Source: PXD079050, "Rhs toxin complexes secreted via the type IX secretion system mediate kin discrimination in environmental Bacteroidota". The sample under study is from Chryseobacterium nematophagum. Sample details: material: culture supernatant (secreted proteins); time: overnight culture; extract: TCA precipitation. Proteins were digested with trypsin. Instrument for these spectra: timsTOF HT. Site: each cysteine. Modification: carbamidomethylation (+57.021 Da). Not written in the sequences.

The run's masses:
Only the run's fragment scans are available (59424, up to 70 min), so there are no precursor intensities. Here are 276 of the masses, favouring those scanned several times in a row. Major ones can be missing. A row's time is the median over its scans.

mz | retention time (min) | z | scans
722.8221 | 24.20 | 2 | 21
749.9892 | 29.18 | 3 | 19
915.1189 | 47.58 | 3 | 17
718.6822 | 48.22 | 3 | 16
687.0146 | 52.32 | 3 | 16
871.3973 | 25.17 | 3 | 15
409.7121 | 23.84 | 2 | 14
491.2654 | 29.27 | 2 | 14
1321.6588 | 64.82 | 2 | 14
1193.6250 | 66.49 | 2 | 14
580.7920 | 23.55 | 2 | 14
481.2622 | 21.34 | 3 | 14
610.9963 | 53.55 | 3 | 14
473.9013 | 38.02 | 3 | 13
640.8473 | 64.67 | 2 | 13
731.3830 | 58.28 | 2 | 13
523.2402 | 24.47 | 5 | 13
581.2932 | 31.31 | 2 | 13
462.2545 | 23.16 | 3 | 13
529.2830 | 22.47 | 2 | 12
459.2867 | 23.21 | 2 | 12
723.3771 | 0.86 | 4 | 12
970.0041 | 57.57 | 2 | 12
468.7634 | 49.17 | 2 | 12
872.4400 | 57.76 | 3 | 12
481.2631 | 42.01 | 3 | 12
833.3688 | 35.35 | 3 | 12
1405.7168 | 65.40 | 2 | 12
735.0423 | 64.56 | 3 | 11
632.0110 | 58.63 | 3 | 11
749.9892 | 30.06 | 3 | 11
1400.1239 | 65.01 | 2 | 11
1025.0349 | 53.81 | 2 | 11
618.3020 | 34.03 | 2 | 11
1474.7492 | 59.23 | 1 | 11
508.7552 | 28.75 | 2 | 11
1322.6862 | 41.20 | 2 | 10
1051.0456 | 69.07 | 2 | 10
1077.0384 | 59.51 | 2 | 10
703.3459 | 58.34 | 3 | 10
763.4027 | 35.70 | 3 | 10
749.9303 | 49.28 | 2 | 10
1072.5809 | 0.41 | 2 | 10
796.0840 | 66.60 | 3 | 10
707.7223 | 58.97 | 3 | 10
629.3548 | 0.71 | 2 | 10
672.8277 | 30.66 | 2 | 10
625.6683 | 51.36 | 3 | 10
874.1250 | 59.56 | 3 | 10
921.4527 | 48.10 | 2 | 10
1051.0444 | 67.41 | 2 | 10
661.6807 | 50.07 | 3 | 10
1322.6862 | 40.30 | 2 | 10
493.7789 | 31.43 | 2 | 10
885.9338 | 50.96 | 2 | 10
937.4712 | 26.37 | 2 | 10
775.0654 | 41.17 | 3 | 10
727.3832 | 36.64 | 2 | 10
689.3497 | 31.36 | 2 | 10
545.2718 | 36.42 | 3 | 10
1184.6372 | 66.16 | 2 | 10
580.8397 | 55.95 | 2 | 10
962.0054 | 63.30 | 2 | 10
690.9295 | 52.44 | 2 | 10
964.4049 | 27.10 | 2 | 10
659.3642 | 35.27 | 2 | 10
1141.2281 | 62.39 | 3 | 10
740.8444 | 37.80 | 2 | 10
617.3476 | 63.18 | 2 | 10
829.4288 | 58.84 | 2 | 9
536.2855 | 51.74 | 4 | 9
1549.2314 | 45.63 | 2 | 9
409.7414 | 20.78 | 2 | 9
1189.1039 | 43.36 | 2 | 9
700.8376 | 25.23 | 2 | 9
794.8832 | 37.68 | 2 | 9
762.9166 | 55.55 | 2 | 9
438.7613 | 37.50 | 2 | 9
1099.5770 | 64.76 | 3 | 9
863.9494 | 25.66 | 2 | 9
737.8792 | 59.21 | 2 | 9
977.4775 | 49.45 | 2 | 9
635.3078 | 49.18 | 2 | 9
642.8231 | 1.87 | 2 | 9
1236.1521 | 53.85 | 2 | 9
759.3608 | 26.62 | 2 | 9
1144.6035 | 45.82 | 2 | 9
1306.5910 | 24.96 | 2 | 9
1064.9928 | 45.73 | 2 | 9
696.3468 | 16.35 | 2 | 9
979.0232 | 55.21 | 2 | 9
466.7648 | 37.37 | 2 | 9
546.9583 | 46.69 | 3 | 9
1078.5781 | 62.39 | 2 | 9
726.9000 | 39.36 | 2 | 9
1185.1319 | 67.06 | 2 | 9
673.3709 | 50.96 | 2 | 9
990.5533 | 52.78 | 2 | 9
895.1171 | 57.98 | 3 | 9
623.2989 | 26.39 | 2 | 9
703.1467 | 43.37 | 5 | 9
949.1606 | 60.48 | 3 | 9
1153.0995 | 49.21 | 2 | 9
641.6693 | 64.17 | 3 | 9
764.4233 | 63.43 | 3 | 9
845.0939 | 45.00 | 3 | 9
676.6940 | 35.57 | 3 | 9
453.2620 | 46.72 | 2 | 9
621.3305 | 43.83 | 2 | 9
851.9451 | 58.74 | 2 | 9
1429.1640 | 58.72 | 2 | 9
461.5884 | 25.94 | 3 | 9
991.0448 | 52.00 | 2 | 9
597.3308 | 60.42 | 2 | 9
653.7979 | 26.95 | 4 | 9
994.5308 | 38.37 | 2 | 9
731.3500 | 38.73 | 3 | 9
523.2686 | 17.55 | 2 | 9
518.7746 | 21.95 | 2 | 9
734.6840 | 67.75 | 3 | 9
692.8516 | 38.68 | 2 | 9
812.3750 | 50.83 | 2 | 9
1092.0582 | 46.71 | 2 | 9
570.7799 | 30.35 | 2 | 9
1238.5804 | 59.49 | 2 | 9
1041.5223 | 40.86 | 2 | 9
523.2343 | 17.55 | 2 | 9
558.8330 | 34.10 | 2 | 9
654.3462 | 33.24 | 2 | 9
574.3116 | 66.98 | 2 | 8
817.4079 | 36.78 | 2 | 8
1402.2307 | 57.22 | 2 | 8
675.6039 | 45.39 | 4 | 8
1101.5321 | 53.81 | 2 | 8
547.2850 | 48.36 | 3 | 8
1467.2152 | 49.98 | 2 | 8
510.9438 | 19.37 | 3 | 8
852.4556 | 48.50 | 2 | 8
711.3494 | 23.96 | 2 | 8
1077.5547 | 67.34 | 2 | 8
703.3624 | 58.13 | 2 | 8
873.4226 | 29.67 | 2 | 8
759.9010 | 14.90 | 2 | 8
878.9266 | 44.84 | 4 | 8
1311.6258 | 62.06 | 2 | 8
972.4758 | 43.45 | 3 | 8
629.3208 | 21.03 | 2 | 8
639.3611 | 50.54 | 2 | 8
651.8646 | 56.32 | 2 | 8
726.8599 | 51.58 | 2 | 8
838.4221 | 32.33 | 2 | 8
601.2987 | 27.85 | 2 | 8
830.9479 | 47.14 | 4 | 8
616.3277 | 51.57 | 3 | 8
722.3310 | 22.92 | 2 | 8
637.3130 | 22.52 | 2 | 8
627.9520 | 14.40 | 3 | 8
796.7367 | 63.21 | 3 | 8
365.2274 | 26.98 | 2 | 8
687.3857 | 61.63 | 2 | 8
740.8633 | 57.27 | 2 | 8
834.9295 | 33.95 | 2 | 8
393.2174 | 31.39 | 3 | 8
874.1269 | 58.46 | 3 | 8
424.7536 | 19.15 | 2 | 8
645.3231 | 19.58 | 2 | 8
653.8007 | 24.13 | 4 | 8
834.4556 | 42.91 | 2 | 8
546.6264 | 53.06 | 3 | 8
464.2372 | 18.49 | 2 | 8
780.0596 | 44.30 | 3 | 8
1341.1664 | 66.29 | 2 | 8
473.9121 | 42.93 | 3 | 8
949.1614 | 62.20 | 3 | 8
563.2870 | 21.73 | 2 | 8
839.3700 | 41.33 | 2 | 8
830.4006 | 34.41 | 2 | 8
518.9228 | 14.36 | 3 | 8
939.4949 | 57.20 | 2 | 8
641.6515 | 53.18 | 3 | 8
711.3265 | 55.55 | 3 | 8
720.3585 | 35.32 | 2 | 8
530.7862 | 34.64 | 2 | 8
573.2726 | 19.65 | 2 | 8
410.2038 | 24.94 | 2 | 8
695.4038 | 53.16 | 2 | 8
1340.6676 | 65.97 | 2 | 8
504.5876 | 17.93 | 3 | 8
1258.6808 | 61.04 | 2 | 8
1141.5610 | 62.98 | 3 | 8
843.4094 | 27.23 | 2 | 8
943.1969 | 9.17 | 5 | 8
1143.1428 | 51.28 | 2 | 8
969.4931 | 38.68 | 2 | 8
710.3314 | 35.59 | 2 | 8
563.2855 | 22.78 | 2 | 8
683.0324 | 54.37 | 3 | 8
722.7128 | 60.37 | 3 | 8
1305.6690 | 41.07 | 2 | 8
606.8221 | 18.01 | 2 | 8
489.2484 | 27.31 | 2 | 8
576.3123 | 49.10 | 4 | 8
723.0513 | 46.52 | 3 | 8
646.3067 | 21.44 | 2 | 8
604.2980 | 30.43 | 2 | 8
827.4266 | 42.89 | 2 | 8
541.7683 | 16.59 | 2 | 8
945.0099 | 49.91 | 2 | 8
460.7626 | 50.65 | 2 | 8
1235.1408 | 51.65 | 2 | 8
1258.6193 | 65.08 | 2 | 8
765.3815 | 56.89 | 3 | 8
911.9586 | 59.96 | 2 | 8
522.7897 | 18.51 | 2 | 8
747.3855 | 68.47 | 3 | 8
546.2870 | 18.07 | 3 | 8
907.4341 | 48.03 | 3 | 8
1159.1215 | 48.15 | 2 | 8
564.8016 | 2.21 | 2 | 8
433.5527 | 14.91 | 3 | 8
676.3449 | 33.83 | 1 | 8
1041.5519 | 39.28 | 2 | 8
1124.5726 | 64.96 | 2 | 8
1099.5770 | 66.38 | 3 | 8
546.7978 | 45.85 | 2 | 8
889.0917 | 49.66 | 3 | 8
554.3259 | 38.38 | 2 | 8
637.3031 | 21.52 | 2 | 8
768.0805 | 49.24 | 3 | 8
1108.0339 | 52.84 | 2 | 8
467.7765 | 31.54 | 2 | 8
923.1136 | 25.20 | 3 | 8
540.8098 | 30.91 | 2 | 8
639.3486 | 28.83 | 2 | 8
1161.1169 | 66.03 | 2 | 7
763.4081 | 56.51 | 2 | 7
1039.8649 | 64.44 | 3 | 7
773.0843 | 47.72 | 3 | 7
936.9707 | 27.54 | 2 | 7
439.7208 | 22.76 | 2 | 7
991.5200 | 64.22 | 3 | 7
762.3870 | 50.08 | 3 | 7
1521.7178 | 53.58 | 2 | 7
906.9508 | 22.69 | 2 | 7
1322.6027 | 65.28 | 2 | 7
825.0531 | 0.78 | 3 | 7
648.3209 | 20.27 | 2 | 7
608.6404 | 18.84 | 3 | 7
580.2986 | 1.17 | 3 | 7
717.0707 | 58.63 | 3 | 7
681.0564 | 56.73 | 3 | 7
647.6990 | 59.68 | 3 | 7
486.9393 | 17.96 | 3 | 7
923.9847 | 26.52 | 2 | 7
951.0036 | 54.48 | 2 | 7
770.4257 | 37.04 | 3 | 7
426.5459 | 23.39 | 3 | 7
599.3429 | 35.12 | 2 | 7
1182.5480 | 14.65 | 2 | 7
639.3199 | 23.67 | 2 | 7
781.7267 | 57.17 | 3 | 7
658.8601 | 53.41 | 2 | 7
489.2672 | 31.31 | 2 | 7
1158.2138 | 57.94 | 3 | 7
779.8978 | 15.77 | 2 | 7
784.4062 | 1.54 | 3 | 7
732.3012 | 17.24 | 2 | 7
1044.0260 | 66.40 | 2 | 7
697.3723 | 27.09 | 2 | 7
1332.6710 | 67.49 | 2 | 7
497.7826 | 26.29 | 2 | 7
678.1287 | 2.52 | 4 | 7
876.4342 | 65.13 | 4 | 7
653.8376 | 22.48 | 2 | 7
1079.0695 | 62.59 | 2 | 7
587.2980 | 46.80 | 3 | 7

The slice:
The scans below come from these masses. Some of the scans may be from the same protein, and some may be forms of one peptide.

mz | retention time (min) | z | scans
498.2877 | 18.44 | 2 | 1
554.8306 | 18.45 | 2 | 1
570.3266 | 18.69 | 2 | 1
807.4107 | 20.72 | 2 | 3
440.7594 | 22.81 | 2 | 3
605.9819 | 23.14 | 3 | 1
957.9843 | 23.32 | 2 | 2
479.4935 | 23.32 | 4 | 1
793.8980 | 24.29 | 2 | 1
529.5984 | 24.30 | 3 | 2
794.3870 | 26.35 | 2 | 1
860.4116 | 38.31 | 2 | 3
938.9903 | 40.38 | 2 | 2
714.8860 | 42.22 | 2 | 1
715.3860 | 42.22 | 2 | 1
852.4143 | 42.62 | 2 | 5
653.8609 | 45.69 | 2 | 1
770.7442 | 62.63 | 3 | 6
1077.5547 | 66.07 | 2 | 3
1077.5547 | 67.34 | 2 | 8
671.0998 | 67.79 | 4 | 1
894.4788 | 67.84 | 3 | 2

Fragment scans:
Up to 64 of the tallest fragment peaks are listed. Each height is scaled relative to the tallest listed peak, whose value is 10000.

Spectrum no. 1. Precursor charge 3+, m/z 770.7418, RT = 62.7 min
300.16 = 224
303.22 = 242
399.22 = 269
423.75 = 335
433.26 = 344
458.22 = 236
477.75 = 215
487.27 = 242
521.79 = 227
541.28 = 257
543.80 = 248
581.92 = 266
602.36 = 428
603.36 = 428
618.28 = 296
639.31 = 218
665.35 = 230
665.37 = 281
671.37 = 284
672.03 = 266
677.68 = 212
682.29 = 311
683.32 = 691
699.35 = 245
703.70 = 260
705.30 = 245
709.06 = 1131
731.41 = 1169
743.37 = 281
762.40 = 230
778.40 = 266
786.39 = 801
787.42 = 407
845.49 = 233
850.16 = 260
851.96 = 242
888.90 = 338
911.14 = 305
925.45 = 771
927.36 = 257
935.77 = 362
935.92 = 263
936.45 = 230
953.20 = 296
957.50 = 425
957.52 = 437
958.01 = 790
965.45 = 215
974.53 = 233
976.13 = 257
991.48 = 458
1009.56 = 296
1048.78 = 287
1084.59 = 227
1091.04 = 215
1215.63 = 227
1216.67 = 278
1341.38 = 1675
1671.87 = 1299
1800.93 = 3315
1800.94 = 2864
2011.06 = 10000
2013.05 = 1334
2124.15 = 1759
Plausible peptides:
  GELPIEVEDLEIEIEGLEKR	very strong
From: Zinc ribbon domain protein (D1631_13110, A0A3M7TI79)
Matched peaks: 2011.06 (y17); 1800.93 (y15); 2124.15 (y18); 1671.87 (y14); 731.41 (y6); 683.32 (PIEVED internal); 602.36 (y5); 957.50 (y16^2+); 778.40 (y13-NH3^2+); 543.80 (y9^2+); 303.22 (y2); 487.27 (y8^2+); 300.16 (b3)

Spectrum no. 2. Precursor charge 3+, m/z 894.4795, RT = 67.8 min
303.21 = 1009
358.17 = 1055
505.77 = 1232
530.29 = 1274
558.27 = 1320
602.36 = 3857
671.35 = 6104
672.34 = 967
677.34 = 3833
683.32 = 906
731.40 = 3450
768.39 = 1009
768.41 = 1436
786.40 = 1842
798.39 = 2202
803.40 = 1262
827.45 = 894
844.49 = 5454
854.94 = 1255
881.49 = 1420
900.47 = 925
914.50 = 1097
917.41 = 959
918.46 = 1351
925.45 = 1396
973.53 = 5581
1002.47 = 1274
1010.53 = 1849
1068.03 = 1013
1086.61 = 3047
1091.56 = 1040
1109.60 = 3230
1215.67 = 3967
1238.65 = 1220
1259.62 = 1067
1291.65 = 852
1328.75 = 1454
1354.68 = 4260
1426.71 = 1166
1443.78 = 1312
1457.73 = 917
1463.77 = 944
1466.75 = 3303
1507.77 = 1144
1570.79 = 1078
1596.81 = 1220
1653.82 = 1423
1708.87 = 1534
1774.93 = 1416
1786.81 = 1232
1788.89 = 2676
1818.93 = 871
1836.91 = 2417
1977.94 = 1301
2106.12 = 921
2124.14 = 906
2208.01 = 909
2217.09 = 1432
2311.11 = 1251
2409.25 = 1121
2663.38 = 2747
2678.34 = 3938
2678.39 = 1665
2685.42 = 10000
Against scan 1, the neutral mass is about 371.21 Da heavier. The peaks in common include that scan's y2, y5, y6 and y18.
Plausible peptides:
  NTRGELPIEVEDLEIEIEGLEKR	very strong
From: Zinc ribbon domain protein (D1631_13110, A0A3M7TI79)
Matched peaks: 671.35 (b6); 973.53 (y8); 844.49 (y7); 1215.67 (y10); 602.36 (y5); 677.34 (b12^2+); 731.40 (y6); 1466.75 (b13); 1109.60 (b10); 1086.61 (y9); 798.39 (b14^2+); 1010.53 (b9); 1708.87 (b15); 1328.75 (y11); 768.41 (b7); 881.49 (b8); 558.27 (b5); 1443.78 (y12); 854.94 (b15^2+); 505.77 (b9^2+); 1238.65 (b11); 303.21 (y2); 2106.12 (y18-H2O); 2124.14 (y18); 827.45 (y7-NH3)

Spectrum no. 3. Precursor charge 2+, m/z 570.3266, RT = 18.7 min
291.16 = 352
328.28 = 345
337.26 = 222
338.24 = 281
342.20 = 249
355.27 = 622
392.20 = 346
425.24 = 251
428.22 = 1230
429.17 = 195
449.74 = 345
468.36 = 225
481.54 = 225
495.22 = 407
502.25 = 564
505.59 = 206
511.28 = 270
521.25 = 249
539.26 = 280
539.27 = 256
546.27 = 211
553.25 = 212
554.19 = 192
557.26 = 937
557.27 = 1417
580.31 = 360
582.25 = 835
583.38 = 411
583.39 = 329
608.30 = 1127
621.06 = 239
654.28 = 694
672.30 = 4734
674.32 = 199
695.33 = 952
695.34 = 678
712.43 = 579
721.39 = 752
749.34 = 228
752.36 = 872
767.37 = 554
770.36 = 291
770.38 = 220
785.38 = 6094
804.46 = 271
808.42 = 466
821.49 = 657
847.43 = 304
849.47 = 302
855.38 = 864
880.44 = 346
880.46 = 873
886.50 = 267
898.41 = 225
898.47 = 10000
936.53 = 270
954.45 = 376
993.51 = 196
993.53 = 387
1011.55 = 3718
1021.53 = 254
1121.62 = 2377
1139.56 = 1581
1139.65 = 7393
Plausible peptides:
  KIIIDEHSGK	very strong
From: Zinc ribbon domain protein (D1631_13110, A0A3M7TI79)
Matched peaks: 898.47 (y8); 1139.65 (precursor); 785.38 (y7); 672.30 (y6); 1011.55 (y9); 557.27 (y5); 428.22 (y4); 654.28 (y6-H2O); 821.49 (a7); 355.27 (b3); 712.43 (b6); 767.37 (y7-H2O); 583.38 (b5); 495.22 (IDEH internal); 993.53 (b9); 291.16 (y3); 880.44 (y8-H2O); 449.74 (y8^2+); 849.47 (b7); 338.24 (b3-NH3); 539.26 (y5-H2O); 936.53 (b8); 425.24 (b7^2+); 342.20 (IID internal); 337.26 (b3-H2O)

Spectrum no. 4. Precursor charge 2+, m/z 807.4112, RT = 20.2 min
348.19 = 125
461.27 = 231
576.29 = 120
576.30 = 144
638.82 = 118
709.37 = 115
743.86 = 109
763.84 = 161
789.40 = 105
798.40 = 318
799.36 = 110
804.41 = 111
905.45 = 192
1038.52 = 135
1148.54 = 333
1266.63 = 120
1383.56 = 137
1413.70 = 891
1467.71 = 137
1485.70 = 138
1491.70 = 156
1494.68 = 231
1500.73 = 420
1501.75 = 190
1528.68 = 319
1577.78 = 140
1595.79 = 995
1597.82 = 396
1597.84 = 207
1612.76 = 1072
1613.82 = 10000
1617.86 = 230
Plausible peptides:
  ISHKNETLN(deam)DLNSK	very strong
From: Zinc ribbon domain protein (D1631_13110, A0A3M7TI79)
Matched peaks: 1613.82 (precursor); 1413.70 (y12); 1500.73 (y13); 1148.54 (y10); 798.40 (precursor-H2O^2+); 461.27 (y4); 905.45 (y8); 576.30 (y5); 1467.71 (b13); 1038.52 (b9); 348.19 (y3); 1266.63 (b11); 638.82 (y11^2+); 709.37 (b6); 804.41 (y7)

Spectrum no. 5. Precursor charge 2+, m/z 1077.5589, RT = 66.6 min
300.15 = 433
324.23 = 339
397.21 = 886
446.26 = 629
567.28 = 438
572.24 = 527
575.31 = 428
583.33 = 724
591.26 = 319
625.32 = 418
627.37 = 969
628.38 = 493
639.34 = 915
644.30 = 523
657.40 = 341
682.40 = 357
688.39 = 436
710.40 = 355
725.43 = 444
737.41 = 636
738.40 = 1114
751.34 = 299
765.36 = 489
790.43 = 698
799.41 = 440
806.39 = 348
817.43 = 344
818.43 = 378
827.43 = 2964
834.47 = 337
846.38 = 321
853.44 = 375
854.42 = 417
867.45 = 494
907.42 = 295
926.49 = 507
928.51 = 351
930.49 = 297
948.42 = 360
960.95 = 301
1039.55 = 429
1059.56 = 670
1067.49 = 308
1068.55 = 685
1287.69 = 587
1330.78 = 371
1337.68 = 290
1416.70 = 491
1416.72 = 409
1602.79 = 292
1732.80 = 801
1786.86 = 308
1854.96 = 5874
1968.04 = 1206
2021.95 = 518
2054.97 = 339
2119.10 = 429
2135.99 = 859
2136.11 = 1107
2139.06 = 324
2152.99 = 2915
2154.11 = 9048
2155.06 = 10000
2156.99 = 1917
Relative to scan 1, this peptide measures about 156.10 Da lighter. Recurring here: scan 1's b3. Moved by the same mass: that scan's y5 to 446.26 (y4 here), y6 to 575.31 (y5 here), y17 to 1854.96 (y16 here), y18 to 1968.04 (y17 here).
Plausible peptides:
  GELPIEVEDLEIEIEGLEK	very strong
From: Zinc ribbon domain protein (D1631_13110, A0A3M7TI79)
Matched peaks: 2154.11 (precursor); 1854.96 (y16); 1968.04 (y17); 738.40 (b7); 639.34 (b6); 397.21 (b4); 1068.55 (precursor-H2O^2+); 1059.56 (y9); 446.26 (y4); 1287.69 (y11); 867.45 (b8); 799.41 (y7-H2O); 688.39 (y6); 300.15 (b3); 575.31 (y5); 1416.72 (y12); 817.43 (y7); 324.23 (LPI internal); 1337.68 (b12)

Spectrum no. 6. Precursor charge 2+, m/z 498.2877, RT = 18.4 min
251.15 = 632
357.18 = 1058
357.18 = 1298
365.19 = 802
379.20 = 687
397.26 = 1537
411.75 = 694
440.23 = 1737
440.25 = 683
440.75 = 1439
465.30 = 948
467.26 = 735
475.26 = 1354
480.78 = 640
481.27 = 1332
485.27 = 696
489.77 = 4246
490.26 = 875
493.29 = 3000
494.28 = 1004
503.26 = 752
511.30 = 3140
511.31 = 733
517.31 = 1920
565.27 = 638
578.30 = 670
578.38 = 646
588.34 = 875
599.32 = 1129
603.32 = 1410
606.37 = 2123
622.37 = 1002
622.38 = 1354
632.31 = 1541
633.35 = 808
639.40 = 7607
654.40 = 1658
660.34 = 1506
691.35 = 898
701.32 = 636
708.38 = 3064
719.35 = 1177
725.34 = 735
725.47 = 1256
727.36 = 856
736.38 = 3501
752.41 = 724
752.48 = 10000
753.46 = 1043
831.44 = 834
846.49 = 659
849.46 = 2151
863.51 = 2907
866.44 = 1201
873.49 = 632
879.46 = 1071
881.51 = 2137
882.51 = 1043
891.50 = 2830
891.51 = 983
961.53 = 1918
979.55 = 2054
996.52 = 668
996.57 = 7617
Plausible peptides:
  NELKNHLK	very strong
From: Zinc ribbon domain protein (D1631_13110, A0A3M7TI79)
Matched peaks: 752.48 (y6); 639.40 (y5); 489.77 (precursor-NH3^2+); 736.38 (b6); 511.30 (y4); 708.38 (a6); 493.29 (y4-H2O); 863.51 (y7-H2O); 849.46 (b7); 881.51 (y7); 397.26 (y3); 719.35 (b6-NH3); 599.32 (b5); 357.18 (b3); 494.28 (y4-NH3); 622.37 (y5-NH3); 467.26 (b4-H2O); 251.15 (HL internal)

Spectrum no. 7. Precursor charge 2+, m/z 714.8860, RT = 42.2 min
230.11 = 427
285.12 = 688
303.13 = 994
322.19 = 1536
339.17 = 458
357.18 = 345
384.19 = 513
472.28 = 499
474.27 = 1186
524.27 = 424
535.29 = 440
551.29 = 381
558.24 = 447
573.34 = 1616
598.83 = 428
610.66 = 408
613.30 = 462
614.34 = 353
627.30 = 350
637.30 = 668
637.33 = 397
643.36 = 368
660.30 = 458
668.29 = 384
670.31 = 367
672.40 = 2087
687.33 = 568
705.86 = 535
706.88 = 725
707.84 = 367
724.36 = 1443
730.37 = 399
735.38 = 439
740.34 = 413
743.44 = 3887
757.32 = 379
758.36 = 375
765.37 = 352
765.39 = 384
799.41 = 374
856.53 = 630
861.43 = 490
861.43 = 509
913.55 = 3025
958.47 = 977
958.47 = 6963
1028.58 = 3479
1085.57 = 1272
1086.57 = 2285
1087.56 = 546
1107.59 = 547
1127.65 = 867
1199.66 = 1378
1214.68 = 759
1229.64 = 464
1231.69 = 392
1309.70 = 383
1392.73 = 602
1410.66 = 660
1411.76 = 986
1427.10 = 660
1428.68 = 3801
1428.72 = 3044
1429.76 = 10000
Plausible peptides:
  TNSVNGLAVVGLER	strong
From: Zinc ribbon domain protein (D1631_13110, A0A3M7TI79)
Matched peaks: 743.44 (y7); 913.55 (y9); 672.40 (y6); 573.34 (y5); 474.27 (y4); 303.13 (b3); 285.12 (b3-H2O); 856.53 (y8); 384.19 (b4-H2O); 598.83 (y12-NH3^2+)

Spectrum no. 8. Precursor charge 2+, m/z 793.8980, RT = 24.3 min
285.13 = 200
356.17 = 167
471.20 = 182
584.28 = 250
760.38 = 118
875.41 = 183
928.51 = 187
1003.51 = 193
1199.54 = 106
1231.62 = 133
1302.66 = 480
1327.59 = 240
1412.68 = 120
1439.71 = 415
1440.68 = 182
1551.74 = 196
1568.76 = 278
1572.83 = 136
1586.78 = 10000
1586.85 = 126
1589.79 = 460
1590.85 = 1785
Plausible peptides:
  FHADIKDQEDQIK	very strong
From: Zinc ribbon domain protein (D1631_13110, A0A3M7TI79)
Matched peaks: 1586.78 (precursor); 1302.66 (y11); 1439.71 (y12); 584.28 (b5); 1327.59 (b11); 285.13 (b2); 1003.51 (y8); 875.41 (y7); 471.20 (b4); 1440.68 (b12); 356.17 (b3); 1231.62 (y10); 1412.68 (a12); 760.38 (y6); 1199.54 (b10)

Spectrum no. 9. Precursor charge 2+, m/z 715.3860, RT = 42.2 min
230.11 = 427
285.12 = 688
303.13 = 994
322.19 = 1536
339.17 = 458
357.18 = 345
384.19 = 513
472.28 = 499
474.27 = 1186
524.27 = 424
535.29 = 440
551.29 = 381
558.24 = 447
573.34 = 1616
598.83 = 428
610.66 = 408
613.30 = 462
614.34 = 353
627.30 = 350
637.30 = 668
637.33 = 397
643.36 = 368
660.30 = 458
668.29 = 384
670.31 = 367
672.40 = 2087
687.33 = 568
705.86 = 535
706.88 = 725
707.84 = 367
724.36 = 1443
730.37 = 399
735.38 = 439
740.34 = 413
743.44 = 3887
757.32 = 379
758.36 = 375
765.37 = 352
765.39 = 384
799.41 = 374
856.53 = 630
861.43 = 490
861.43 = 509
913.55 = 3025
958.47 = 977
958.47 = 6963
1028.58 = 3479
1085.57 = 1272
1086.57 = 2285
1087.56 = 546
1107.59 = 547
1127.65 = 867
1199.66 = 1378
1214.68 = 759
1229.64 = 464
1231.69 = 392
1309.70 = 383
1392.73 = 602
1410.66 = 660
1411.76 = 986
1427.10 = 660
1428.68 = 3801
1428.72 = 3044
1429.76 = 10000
Compared with scan 7, this peptide measures about 1.00 Da heavier. The peaks in common include that scan's b3, y4, y5, y6, y7, y8 and y9.
Plausible peptides:
  TNSVN(deam)GLAVVGLER	very strong
From: Zinc ribbon domain protein (D1631_13110, A0A3M7TI79)
Matched peaks: 1429.76 (precursor); 743.44 (y7); 1028.58 (y10); 913.55 (y9); 672.40 (y6); 573.34 (y5); 474.27 (y4); 303.13 (b3); 1127.65 (y11); 1214.68 (y12); 706.88 (precursor-NH3^2+); 285.12 (b3-H2O); 856.53 (y8); 687.33 (b7); 384.19 (b4-H2O); 598.83 (y12-H2O^2+); 730.37 (a8); 758.36 (b8); 670.31 (b7-NH3); 357.18 (N(deam)GLA internal)

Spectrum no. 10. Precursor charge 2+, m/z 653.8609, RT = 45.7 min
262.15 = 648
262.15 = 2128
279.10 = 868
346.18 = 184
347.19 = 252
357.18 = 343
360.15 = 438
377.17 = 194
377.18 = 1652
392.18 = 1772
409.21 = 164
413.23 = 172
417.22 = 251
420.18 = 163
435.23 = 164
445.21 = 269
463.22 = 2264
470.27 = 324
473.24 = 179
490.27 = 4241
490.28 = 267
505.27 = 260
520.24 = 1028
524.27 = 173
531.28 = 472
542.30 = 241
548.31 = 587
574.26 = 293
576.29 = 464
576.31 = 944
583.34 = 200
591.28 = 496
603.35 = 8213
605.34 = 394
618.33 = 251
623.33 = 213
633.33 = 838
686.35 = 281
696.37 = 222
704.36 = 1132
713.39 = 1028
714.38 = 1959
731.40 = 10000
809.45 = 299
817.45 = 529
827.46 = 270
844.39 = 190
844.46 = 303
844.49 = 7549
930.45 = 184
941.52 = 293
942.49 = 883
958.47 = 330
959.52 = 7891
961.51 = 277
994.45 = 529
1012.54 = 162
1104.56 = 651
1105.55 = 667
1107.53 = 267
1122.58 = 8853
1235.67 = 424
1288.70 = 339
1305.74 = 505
Plausible peptides:
  ALYDLQIIDSR	very strong
From: Zinc ribbon domain protein (D1631_13110, A0A3M7TI79)
Matched peaks: 731.40 (y6); 1122.58 (y9); 603.35 (y5); 959.52 (y8); 844.49 (y7); 490.27 (y4); 463.22 (b4); 262.15 (y2); 714.38 (y6-NH3); 392.18 (LYD internal); 377.18 (y3); 704.36 (b6); 520.24 (YDLQ internal); 713.39 (y6-H2O); 576.31 (b5); 942.49 (y8-NH3); 1105.55 (y9-NH3); 1104.56 (y9-H2O); 548.31 (a5); 817.45 (b7); 360.15 (y3-NH3); 1235.67 (y10); 357.18 (DLQ internal); 470.27 (DLQI internal); 941.52 (y8-H2O); 686.35 (b6-H2O); 827.46 (y7-NH3); 445.21 (b4-H2O); 505.27 (LYDL internal); 618.33 (y10^2+); 473.24 (y4-NH3); 435.23 (a4)

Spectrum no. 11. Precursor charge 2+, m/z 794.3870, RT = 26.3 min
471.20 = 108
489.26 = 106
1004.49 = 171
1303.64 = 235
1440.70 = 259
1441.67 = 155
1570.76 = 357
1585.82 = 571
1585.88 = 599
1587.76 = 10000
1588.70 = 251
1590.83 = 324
Plausible peptides:
  FHADIKDQ(deam)EDQIK	weak
  FHADIKDQEDQ(deam)IK	weak
From: Zinc ribbon domain protein (D1631_13110, A0A3M7TI79)
Matched peaks for the leading candidate: 1587.76 (precursor); 1440.70 (y12); 1303.64 (y11); 1004.49 (y8); 1441.67 (b12); 471.20 (b4)

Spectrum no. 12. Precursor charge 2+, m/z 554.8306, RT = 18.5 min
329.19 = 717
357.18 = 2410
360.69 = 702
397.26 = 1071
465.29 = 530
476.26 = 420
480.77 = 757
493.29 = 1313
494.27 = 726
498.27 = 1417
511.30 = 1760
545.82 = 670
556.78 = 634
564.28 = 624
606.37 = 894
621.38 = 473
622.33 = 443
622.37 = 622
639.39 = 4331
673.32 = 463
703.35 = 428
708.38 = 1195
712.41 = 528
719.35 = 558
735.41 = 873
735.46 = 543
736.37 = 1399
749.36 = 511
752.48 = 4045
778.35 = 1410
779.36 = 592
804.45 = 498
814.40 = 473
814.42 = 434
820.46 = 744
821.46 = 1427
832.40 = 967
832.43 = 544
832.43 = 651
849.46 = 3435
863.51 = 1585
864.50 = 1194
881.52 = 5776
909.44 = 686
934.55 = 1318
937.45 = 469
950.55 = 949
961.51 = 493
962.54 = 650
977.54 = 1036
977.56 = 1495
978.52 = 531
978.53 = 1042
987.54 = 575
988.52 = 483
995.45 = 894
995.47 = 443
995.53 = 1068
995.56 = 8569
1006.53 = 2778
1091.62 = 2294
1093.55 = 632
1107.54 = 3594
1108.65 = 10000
Against scan 6, this peptide measures about 113.09 Da heavier. The peaks in common include that scan's y3, y4, y5, y6 and y7. Moved by the same mass: that scan's b5 to 712.41 (b6 here), b6 to 849.46 (b7 here), b7 to 962.54 (b8 here).
Plausible peptides:
  INELKNHLK	very strong
From: Zinc ribbon domain protein (D1631_13110, A0A3M7TI79)
Matched peaks: 1108.65 (precursor); 995.56 (y8); 881.52 (y7); 639.39 (y5); 752.48 (y6); 849.46 (b7); 357.18 (b3); 511.30 (y4); 863.51 (y7-H2O); 977.56 (y8-H2O); 821.46 (a7); 934.55 (a8); 493.29 (y4-H2O); 397.26 (y3); 978.53 (y8-NH3); 494.27 (y4-NH3); 545.82 (precursor-H2O^2+); 962.54 (b8); 622.37 (y5-NH3); 832.43 (b7-NH3); 735.46 (y6-NH3); 712.41 (b6)

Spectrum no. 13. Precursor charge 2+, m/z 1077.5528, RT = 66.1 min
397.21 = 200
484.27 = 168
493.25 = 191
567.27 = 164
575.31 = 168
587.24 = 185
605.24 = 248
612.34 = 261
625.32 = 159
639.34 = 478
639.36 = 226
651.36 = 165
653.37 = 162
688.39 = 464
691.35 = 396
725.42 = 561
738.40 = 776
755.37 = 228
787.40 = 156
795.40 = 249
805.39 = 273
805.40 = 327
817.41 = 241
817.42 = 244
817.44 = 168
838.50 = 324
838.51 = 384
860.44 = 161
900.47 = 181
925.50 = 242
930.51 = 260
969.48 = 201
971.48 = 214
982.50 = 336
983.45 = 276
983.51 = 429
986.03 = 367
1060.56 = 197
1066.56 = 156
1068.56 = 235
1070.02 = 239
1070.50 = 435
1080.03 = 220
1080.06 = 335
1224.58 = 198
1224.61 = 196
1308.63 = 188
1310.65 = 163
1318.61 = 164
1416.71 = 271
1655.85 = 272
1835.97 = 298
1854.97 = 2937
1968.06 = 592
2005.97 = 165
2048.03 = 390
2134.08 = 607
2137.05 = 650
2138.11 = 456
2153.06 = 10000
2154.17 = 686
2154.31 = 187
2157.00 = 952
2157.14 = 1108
Same precursor as scan 5. Recurring here: that scan's b6, b7, y5, y6, y7, y12, y16 and y17.
Plausible peptides:
  GELPIEVEDLEIEIEGLEK	very strong
From: Zinc ribbon domain protein (D1631_13110, A0A3M7TI79)
Matched peaks: 1854.97 (y16); 738.40 (b7); 1968.06 (y17); 639.34 (b6); 688.39 (y6); 1416.71 (y12); 930.51 (y8); 817.42 (y7); 1068.56 (precursor-H2O^2+); 397.21 (b4); 1224.61 (b11); 575.31 (y5)

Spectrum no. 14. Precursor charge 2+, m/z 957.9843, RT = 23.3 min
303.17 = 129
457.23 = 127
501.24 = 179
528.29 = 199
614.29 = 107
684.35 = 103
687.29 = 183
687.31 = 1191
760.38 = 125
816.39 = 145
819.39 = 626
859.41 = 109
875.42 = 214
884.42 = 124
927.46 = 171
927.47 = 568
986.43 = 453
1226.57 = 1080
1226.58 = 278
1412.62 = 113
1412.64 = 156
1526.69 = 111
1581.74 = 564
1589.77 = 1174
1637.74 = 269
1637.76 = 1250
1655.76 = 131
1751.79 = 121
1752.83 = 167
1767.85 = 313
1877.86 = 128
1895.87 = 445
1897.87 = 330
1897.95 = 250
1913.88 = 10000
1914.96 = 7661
Relative to scan 8, this peptide measures about 328.17 Da heavier. Recurring here: that scan's y6 and y7. Shifted by that mass: scan 8's b3 to 684.35 (b6 here), b11 to 1655.76 (b14 here).
Plausible peptides:
  AEKFHADIKDQEDQIK	strong
From: Zinc ribbon domain protein (D1631_13110, A0A3M7TI79)
Matched peaks: 1914.96 (precursor); 1637.76 (b14-H2O); 819.39 (b14-H2O^2+); 875.42 (y7); 1655.76 (b14); 760.38 (y6); 684.35 (b6)

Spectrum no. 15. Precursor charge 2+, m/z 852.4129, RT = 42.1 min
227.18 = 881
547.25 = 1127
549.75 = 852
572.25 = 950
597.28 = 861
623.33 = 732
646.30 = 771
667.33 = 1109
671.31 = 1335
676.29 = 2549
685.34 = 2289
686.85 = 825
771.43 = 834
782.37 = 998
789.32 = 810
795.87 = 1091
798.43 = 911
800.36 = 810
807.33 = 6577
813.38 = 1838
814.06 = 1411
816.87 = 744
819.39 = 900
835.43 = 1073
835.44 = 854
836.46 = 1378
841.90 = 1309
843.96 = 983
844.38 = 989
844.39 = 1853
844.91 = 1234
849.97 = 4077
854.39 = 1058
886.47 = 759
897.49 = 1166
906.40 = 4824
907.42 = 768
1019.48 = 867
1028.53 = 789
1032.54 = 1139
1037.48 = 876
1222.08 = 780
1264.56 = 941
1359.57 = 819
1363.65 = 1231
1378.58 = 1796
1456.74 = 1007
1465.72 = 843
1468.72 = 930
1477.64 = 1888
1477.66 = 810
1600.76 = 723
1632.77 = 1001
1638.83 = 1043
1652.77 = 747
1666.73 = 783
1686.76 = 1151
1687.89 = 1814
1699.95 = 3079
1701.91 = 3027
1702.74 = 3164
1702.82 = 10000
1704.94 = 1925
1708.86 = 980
Plausible peptides:
  ILVDDELVMEENER	very strong
From: Zinc ribbon domain protein (D1631_13110, A0A3M7TI79)
Matched peaks: 807.33 (y6); 906.40 (y7); 676.29 (y5); 685.34 (b6); 1378.58 (y11); 897.49 (b8); 547.25 (y4); 667.33 (b6-H2O); 795.87 (y13^2+); 798.43 (b7); 227.18 (b2); 1019.48 (y8); 789.32 (y6-H2O); 1028.53 (b9)

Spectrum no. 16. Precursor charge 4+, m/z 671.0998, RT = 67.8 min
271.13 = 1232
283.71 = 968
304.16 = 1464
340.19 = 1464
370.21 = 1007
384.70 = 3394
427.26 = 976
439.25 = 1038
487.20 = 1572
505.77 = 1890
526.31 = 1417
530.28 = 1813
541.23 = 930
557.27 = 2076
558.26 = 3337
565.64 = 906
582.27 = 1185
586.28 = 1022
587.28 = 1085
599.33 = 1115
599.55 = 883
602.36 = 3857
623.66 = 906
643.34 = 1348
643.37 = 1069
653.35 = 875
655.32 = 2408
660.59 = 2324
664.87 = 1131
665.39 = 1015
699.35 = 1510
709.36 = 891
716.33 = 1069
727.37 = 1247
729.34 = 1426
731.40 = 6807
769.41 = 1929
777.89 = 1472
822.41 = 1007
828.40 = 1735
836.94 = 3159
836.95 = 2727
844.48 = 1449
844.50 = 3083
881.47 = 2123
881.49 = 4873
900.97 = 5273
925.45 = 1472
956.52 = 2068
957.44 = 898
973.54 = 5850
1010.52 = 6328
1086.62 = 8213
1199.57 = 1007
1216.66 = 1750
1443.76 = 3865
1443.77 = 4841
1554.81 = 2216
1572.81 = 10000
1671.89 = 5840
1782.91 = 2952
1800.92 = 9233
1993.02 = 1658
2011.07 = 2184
Same neutral mass as scan 2, at another charge and at about the same time. Recurring here: scan 2's b9, b9^2+, y5, y6, y7, y8, y9 and y12.
Plausible peptides:
  NTRGELPIEVEDLEIEIEGLEKR	strong
From: Zinc ribbon domain protein (D1631_13110, A0A3M7TI79)
Matched peaks: 1572.81 (y13); 1800.92 (y15); 1086.62 (y9); 731.40 (y6); 1010.52 (b9); 973.54 (y8); 1671.89 (y14); 900.97 (y15^2+); 881.49 (b8); 1443.77 (y12); 602.36 (y5); 384.70 (b7^2+); 558.26 (b5); 844.50 (y7); 1782.91 (y15-H2O); 1554.81 (y13-H2O); 2011.07 (y17); 956.52 (y8-NH3); 505.77 (b9^2+); 1993.02 (y17-H2O); 487.20 (EDLE internal); 777.89 (y13-H2O^2+); 340.19 (ELP internal); 271.13 (b5-NH3^2+); 664.87 (y11^2+); 599.33 (y10-H2O^2+); 541.23 (b5-NH3); 653.35 (b6-H2O)

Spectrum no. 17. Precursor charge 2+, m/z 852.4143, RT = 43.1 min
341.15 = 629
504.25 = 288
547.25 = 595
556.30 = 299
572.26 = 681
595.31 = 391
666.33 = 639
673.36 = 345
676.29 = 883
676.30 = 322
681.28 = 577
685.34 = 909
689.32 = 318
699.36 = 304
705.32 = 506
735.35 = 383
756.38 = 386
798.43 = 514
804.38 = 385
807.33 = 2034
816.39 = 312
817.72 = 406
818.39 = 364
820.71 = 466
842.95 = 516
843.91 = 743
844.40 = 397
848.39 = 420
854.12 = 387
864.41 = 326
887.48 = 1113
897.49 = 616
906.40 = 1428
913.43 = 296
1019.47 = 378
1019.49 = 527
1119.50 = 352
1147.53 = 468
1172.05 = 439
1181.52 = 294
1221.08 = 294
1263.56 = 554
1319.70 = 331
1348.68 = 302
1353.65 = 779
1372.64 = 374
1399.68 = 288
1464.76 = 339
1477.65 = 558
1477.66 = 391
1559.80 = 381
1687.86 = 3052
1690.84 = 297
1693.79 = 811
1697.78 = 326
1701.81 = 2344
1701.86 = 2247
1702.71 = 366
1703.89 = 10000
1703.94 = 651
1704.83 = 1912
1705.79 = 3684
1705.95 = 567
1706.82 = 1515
Same precursor as scan 15. Shared peaks include scan 15's b6, b7, b8, y4, y5, y6, y7 and y8.
Plausible peptides:
  ILVDDELVMEENER	very strong
From: Zinc ribbon domain protein (D1631_13110, A0A3M7TI79)
Matched peaks: 807.33 (y6); 906.40 (y7); 685.34 (b6); 676.29 (y5); 897.49 (b8); 547.25 (y4); 681.28 (y11-NH3^2+); 1477.65 (y12); 1263.56 (y10); 1019.49 (y8); 798.43 (b7); 556.30 (b5)

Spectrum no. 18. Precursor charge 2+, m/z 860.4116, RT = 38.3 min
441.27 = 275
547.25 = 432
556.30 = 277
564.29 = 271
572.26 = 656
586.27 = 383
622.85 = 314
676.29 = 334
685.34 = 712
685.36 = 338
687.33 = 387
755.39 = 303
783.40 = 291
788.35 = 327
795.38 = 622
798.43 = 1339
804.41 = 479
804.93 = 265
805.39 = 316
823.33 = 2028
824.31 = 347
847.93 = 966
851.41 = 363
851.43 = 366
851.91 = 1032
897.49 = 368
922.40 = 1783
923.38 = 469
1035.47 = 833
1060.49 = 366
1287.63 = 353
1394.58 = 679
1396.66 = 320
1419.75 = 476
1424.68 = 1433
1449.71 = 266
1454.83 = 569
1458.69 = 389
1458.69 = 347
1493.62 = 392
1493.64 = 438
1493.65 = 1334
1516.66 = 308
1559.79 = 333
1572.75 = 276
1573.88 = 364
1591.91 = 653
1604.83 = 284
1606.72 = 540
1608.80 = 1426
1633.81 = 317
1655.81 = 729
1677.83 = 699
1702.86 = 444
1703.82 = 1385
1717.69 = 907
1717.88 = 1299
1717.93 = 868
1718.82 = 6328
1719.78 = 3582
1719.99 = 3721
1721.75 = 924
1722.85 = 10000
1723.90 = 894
Relative to scan 17, the neutral mass is about 15.99 Da heavier. The peaks in common include scan 17's b5, b6, b7, b8, y4 and y5. Shifted by that mass: scan 17's y6 to 823.33, y7 to 922.40, y8 to 1035.47, y12 to 1493.64.
Plausible peptides:
  ILVDDELVM(ox)EENER	very strong
From: Zinc ribbon domain protein (D1631_13110, A0A3M7TI79)
Matched peaks: 823.33 (y6); 922.40 (y7); 798.43 (b7); 851.91 (precursor-NH3^2+); 1035.47 (y8); 685.34 (b6); 1394.58 (y11); 1606.72 (y13); 1493.64 (y12); 547.25 (y4); 897.49 (b8); 851.41 (precursor-H2O^2+); 676.29 (y5); 556.30 (b5); 441.27 (b4)

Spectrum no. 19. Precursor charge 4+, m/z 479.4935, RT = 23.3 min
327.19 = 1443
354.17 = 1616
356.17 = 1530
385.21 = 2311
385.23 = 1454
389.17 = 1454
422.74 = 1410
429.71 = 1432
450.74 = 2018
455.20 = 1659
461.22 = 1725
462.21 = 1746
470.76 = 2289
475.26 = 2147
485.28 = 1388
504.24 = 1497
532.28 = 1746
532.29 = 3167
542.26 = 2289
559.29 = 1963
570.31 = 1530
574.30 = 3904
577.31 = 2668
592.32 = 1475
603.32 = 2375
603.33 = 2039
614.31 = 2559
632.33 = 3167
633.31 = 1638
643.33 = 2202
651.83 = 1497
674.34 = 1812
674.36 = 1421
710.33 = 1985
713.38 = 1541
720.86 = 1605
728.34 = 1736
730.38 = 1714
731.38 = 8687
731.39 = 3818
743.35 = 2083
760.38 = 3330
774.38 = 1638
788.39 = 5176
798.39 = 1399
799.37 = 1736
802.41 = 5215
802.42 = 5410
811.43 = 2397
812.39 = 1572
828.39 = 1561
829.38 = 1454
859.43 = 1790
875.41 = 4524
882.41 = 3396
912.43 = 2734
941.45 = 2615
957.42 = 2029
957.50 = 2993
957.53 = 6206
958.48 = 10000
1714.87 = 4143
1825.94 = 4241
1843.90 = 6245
Relative to scan 8, this peptide measures about 328.16 Da heavier. Shared peaks include that scan's y6 and y7. Moved by the same mass: that scan's b4 to 799.37 (b7 here).
Plausible peptides:
  AEKFHADIKDQEDQIK	very strong
From: Zinc ribbon domain protein (D1631_13110, A0A3M7TI79)
Matched peaks: 1843.90 (y15); 875.41 (y7); 1825.94 (y15-H2O); 1714.87 (y14); 760.38 (y6); 632.33 (y5); 614.31 (y5-H2O); 643.33 (y11-NH3^2+); 743.35 (y6-NH3); 799.37 (b7); 633.31 (b11-H2O^2+); 828.39 (b14^2+); 356.17 (FHA internal); 651.83 (y11^2+); 485.28 (y4-H2O)

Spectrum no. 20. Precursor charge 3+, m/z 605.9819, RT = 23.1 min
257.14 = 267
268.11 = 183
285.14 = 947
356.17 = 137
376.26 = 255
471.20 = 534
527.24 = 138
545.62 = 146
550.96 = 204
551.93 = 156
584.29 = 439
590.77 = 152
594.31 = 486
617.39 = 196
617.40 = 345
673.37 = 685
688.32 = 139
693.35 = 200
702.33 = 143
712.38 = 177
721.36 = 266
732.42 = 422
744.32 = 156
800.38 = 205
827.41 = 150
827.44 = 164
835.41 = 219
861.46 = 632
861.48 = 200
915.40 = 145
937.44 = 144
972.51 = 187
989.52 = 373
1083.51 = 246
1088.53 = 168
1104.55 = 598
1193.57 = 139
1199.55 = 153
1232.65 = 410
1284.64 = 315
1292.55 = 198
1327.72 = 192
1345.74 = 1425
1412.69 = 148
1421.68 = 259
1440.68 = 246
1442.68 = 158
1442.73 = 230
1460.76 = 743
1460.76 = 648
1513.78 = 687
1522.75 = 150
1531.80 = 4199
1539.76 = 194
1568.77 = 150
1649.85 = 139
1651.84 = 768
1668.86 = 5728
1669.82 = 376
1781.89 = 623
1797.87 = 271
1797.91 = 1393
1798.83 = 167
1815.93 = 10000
Relative to scan 8, the neutral mass is about 229.14 Da heavier. Recurring here: that scan's b2, b3, b4, b5, b10 and b12. Shifted by that mass: that scan's y6 to 989.52 (y8 here), y7 to 1104.55 (y9 here), y8 to 1232.65 (y10 here), y10 to 1460.76 (y12 here), y11 to 1531.80 (y13 here).
Plausible peptides:
  FHADIKDQEDQIKTK	very strong
From: Zinc ribbon domain protein (D1631_13110, A0A3M7TI79)
Matched peaks: 1815.93 (precursor); 1668.86 (y14); 1531.80 (y13); 1345.74 (y11); 285.14 (b2); 1651.84 (b14-H2O); 1460.76 (y12); 1513.78 (y13-H2O); 673.37 (y11^2+); 861.46 (y7); 1104.55 (y9); 471.20 (b4); 584.29 (b5); 732.42 (y6); 1232.65 (y10); 1669.82 (b14); 989.52 (y8); 617.40 (y5); 257.14 (a2); 376.26 (y3); 1440.68 (b12); 1442.73 (y12-H2O); 835.41 (b14^2+); 1327.72 (y11-H2O); 972.51 (y8-NH3); 712.38 (b6); 1199.55 (b10); 827.41 (b7); 1568.77 (b13); 1412.69 (a12); 937.44 (b8-H2O); 356.17 (b3)

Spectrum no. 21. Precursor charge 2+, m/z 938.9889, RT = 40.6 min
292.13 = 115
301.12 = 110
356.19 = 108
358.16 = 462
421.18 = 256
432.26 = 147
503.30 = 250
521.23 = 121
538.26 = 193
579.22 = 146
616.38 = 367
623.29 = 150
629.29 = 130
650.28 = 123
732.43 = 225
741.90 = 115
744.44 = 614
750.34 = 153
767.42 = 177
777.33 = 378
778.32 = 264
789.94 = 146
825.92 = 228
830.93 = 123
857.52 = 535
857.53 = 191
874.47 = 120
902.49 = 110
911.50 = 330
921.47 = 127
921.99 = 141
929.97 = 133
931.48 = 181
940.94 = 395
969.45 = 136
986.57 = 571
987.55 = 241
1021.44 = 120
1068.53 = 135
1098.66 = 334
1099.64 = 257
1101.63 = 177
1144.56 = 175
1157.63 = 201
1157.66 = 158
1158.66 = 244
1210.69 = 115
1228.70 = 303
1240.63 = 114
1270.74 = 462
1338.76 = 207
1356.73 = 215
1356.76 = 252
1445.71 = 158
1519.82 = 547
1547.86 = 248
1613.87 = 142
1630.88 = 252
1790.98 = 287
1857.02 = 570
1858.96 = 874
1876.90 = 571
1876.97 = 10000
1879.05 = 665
Plausible peptides:
  EVEYQELEIQLAEKR	very strong
From: Zinc ribbon domain protein (D1631_13110, A0A3M7TI79)
Matched peaks: 1876.97 (precursor); 744.44 (y6); 986.57 (y8); 1519.82 (y12); 857.52 (y7); 358.16 (b3); 616.38 (y5); 1228.70 (y10); 778.32 (b6); 1099.64 (y9); 1356.76 (y11); 503.30 (y4); 1338.76 (y11-H2O); 1445.71 (b12); 750.34 (a6); 432.26 (y3); 929.97 (precursor-H2O^2+); 521.23 (b4); 874.47 (y14^2+); 1210.69 (y10-H2O)

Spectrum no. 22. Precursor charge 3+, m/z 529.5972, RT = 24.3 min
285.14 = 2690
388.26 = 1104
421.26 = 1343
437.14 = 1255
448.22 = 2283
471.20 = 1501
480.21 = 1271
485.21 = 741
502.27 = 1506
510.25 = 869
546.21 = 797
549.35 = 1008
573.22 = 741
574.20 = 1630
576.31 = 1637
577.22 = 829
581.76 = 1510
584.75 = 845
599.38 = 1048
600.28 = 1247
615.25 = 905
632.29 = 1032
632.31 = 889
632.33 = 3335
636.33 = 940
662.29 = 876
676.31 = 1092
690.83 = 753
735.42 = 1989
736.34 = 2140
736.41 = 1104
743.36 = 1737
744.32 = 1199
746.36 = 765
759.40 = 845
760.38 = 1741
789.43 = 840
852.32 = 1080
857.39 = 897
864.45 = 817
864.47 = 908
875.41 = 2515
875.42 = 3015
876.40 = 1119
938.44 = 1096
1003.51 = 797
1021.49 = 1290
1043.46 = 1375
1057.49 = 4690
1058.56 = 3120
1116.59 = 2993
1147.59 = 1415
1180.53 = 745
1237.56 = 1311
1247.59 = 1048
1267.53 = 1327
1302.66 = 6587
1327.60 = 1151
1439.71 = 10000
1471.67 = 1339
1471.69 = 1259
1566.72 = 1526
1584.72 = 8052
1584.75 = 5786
Same neutral mass as scan 8, at another charge and at about the same time. Recurring here: that scan's b2, b4, b11, y6, y7, y8, y11 and y12.
Plausible peptides:
  FHADIKDQEDQIK	very strong
From: Zinc ribbon domain protein (D1631_13110, A0A3M7TI79)
Matched peaks: 1439.71 (y12); 1302.66 (y11); 632.33 (y5); 1116.59 (y9); 285.14 (b2); 875.41 (y7); 760.38 (y6); 743.36 (y6-NH3); 471.20 (b4); 1327.60 (b11); 388.26 (y3); 938.44 (b8-NH3); 857.39 (y7-H2O); 1003.51 (y8)

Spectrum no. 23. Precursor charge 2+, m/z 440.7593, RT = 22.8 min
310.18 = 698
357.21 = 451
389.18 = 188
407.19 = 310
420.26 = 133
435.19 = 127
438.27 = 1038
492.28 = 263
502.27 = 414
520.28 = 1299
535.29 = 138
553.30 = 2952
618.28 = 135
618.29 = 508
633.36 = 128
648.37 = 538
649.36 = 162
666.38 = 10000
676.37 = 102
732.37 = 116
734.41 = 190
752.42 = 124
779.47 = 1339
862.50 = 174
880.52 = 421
Plausible peptides:
  TLIDKYK	very strong
From: Zinc ribbon domain protein (D1631_13110, A0A3M7TI79)
Matched peaks: 666.38 (y5); 553.30 (y4); 779.47 (y6); 520.28 (IDKY internal); 438.27 (y3); 310.18 (y2); 648.37 (y5-H2O); 357.21 (IDK internal); 880.52 (precursor); 407.19 (DKY internal); 734.41 (b6); 649.36 (y5-NH3); 535.29 (y4-H2O); 420.26 (y3-H2O)

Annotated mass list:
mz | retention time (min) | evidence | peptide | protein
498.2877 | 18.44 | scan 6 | NELKNHLK | Zinc ribbon domain protein (A0A3M7TI79)
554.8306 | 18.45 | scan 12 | INELKNHLK | Zinc ribbon domain protein (A0A3M7TI79)
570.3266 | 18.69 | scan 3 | KIIIDEHSGK | Zinc ribbon domain protein (A0A3M7TI79)
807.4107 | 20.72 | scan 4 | ISHKNETLN(deam)DLNSK | Zinc ribbon domain protein (A0A3M7TI79)
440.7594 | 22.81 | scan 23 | TLIDKYK | Zinc ribbon domain protein (A0A3M7TI79)
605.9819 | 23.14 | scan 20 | FHADIKDQEDQIKTK | Zinc ribbon domain protein (A0A3M7TI79)
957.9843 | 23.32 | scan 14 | AEKFHADIKDQEDQIK | Zinc ribbon domain protein (A0A3M7TI79)
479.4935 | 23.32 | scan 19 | AEKFHADIKDQEDQIK | Zinc ribbon domain protein (A0A3M7TI79)
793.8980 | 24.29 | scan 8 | FHADIKDQEDQIK | Zinc ribbon domain protein (A0A3M7TI79)
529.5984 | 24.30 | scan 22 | FHADIKDQEDQIK | Zinc ribbon domain protein (A0A3M7TI79)
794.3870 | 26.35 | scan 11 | FHADIKDQ(deam)EDQIK (site uncertain) | Zinc ribbon domain protein (A0A3M7TI79)
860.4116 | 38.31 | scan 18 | ILVDDELVM(ox)EENER | Zinc ribbon domain protein (A0A3M7TI79)
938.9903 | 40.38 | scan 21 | EVEYQELEIQLAEKR | Zinc ribbon domain protein (A0A3M7TI79)
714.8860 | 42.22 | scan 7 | TNSVNGLAVVGLER | Zinc ribbon domain protein (A0A3M7TI79)
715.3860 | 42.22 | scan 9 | TNSVN(deam)GLAVVGLER | Zinc ribbon domain protein (A0A3M7TI79)
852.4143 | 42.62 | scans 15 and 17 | ILVDDELVMEENER | Zinc ribbon domain protein (A0A3M7TI79)
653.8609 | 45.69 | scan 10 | ALYDLQIIDSR | Zinc ribbon domain protein (A0A3M7TI79)
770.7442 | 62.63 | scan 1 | GELPIEVEDLEIEIEGLEKR | Zinc ribbon domain protein (A0A3M7TI79)
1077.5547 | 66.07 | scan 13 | GELPIEVEDLEIEIEGLEK | Zinc ribbon domain protein (A0A3M7TI79)
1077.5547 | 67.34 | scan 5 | GELPIEVEDLEIEIEGLEK | Zinc ribbon domain protein (A0A3M7TI79)
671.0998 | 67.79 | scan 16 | NTRGELPIEVEDLEIEIEGLEKR | Zinc ribbon domain protein (A0A3M7TI79)
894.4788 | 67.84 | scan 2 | NTRGELPIEVEDLEIEIEGLEKR | Zinc ribbon domain protein (A0A3M7TI79)

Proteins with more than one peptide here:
- Scans 1, 2, 3, 4, 5, 6, 7, 8, 9, 10, 11, 12, 13, 14, 15, 16, 17, 18, 19, 20, 21, 22 and 23: 15 peptides of Zinc ribbon domain protein (D1631_13110, A0A3M7TI79). These scans cover residues 15-25, 31-71, 80-86, 104-118, 126-148, 192-205 and 228-251 of its 258 residues.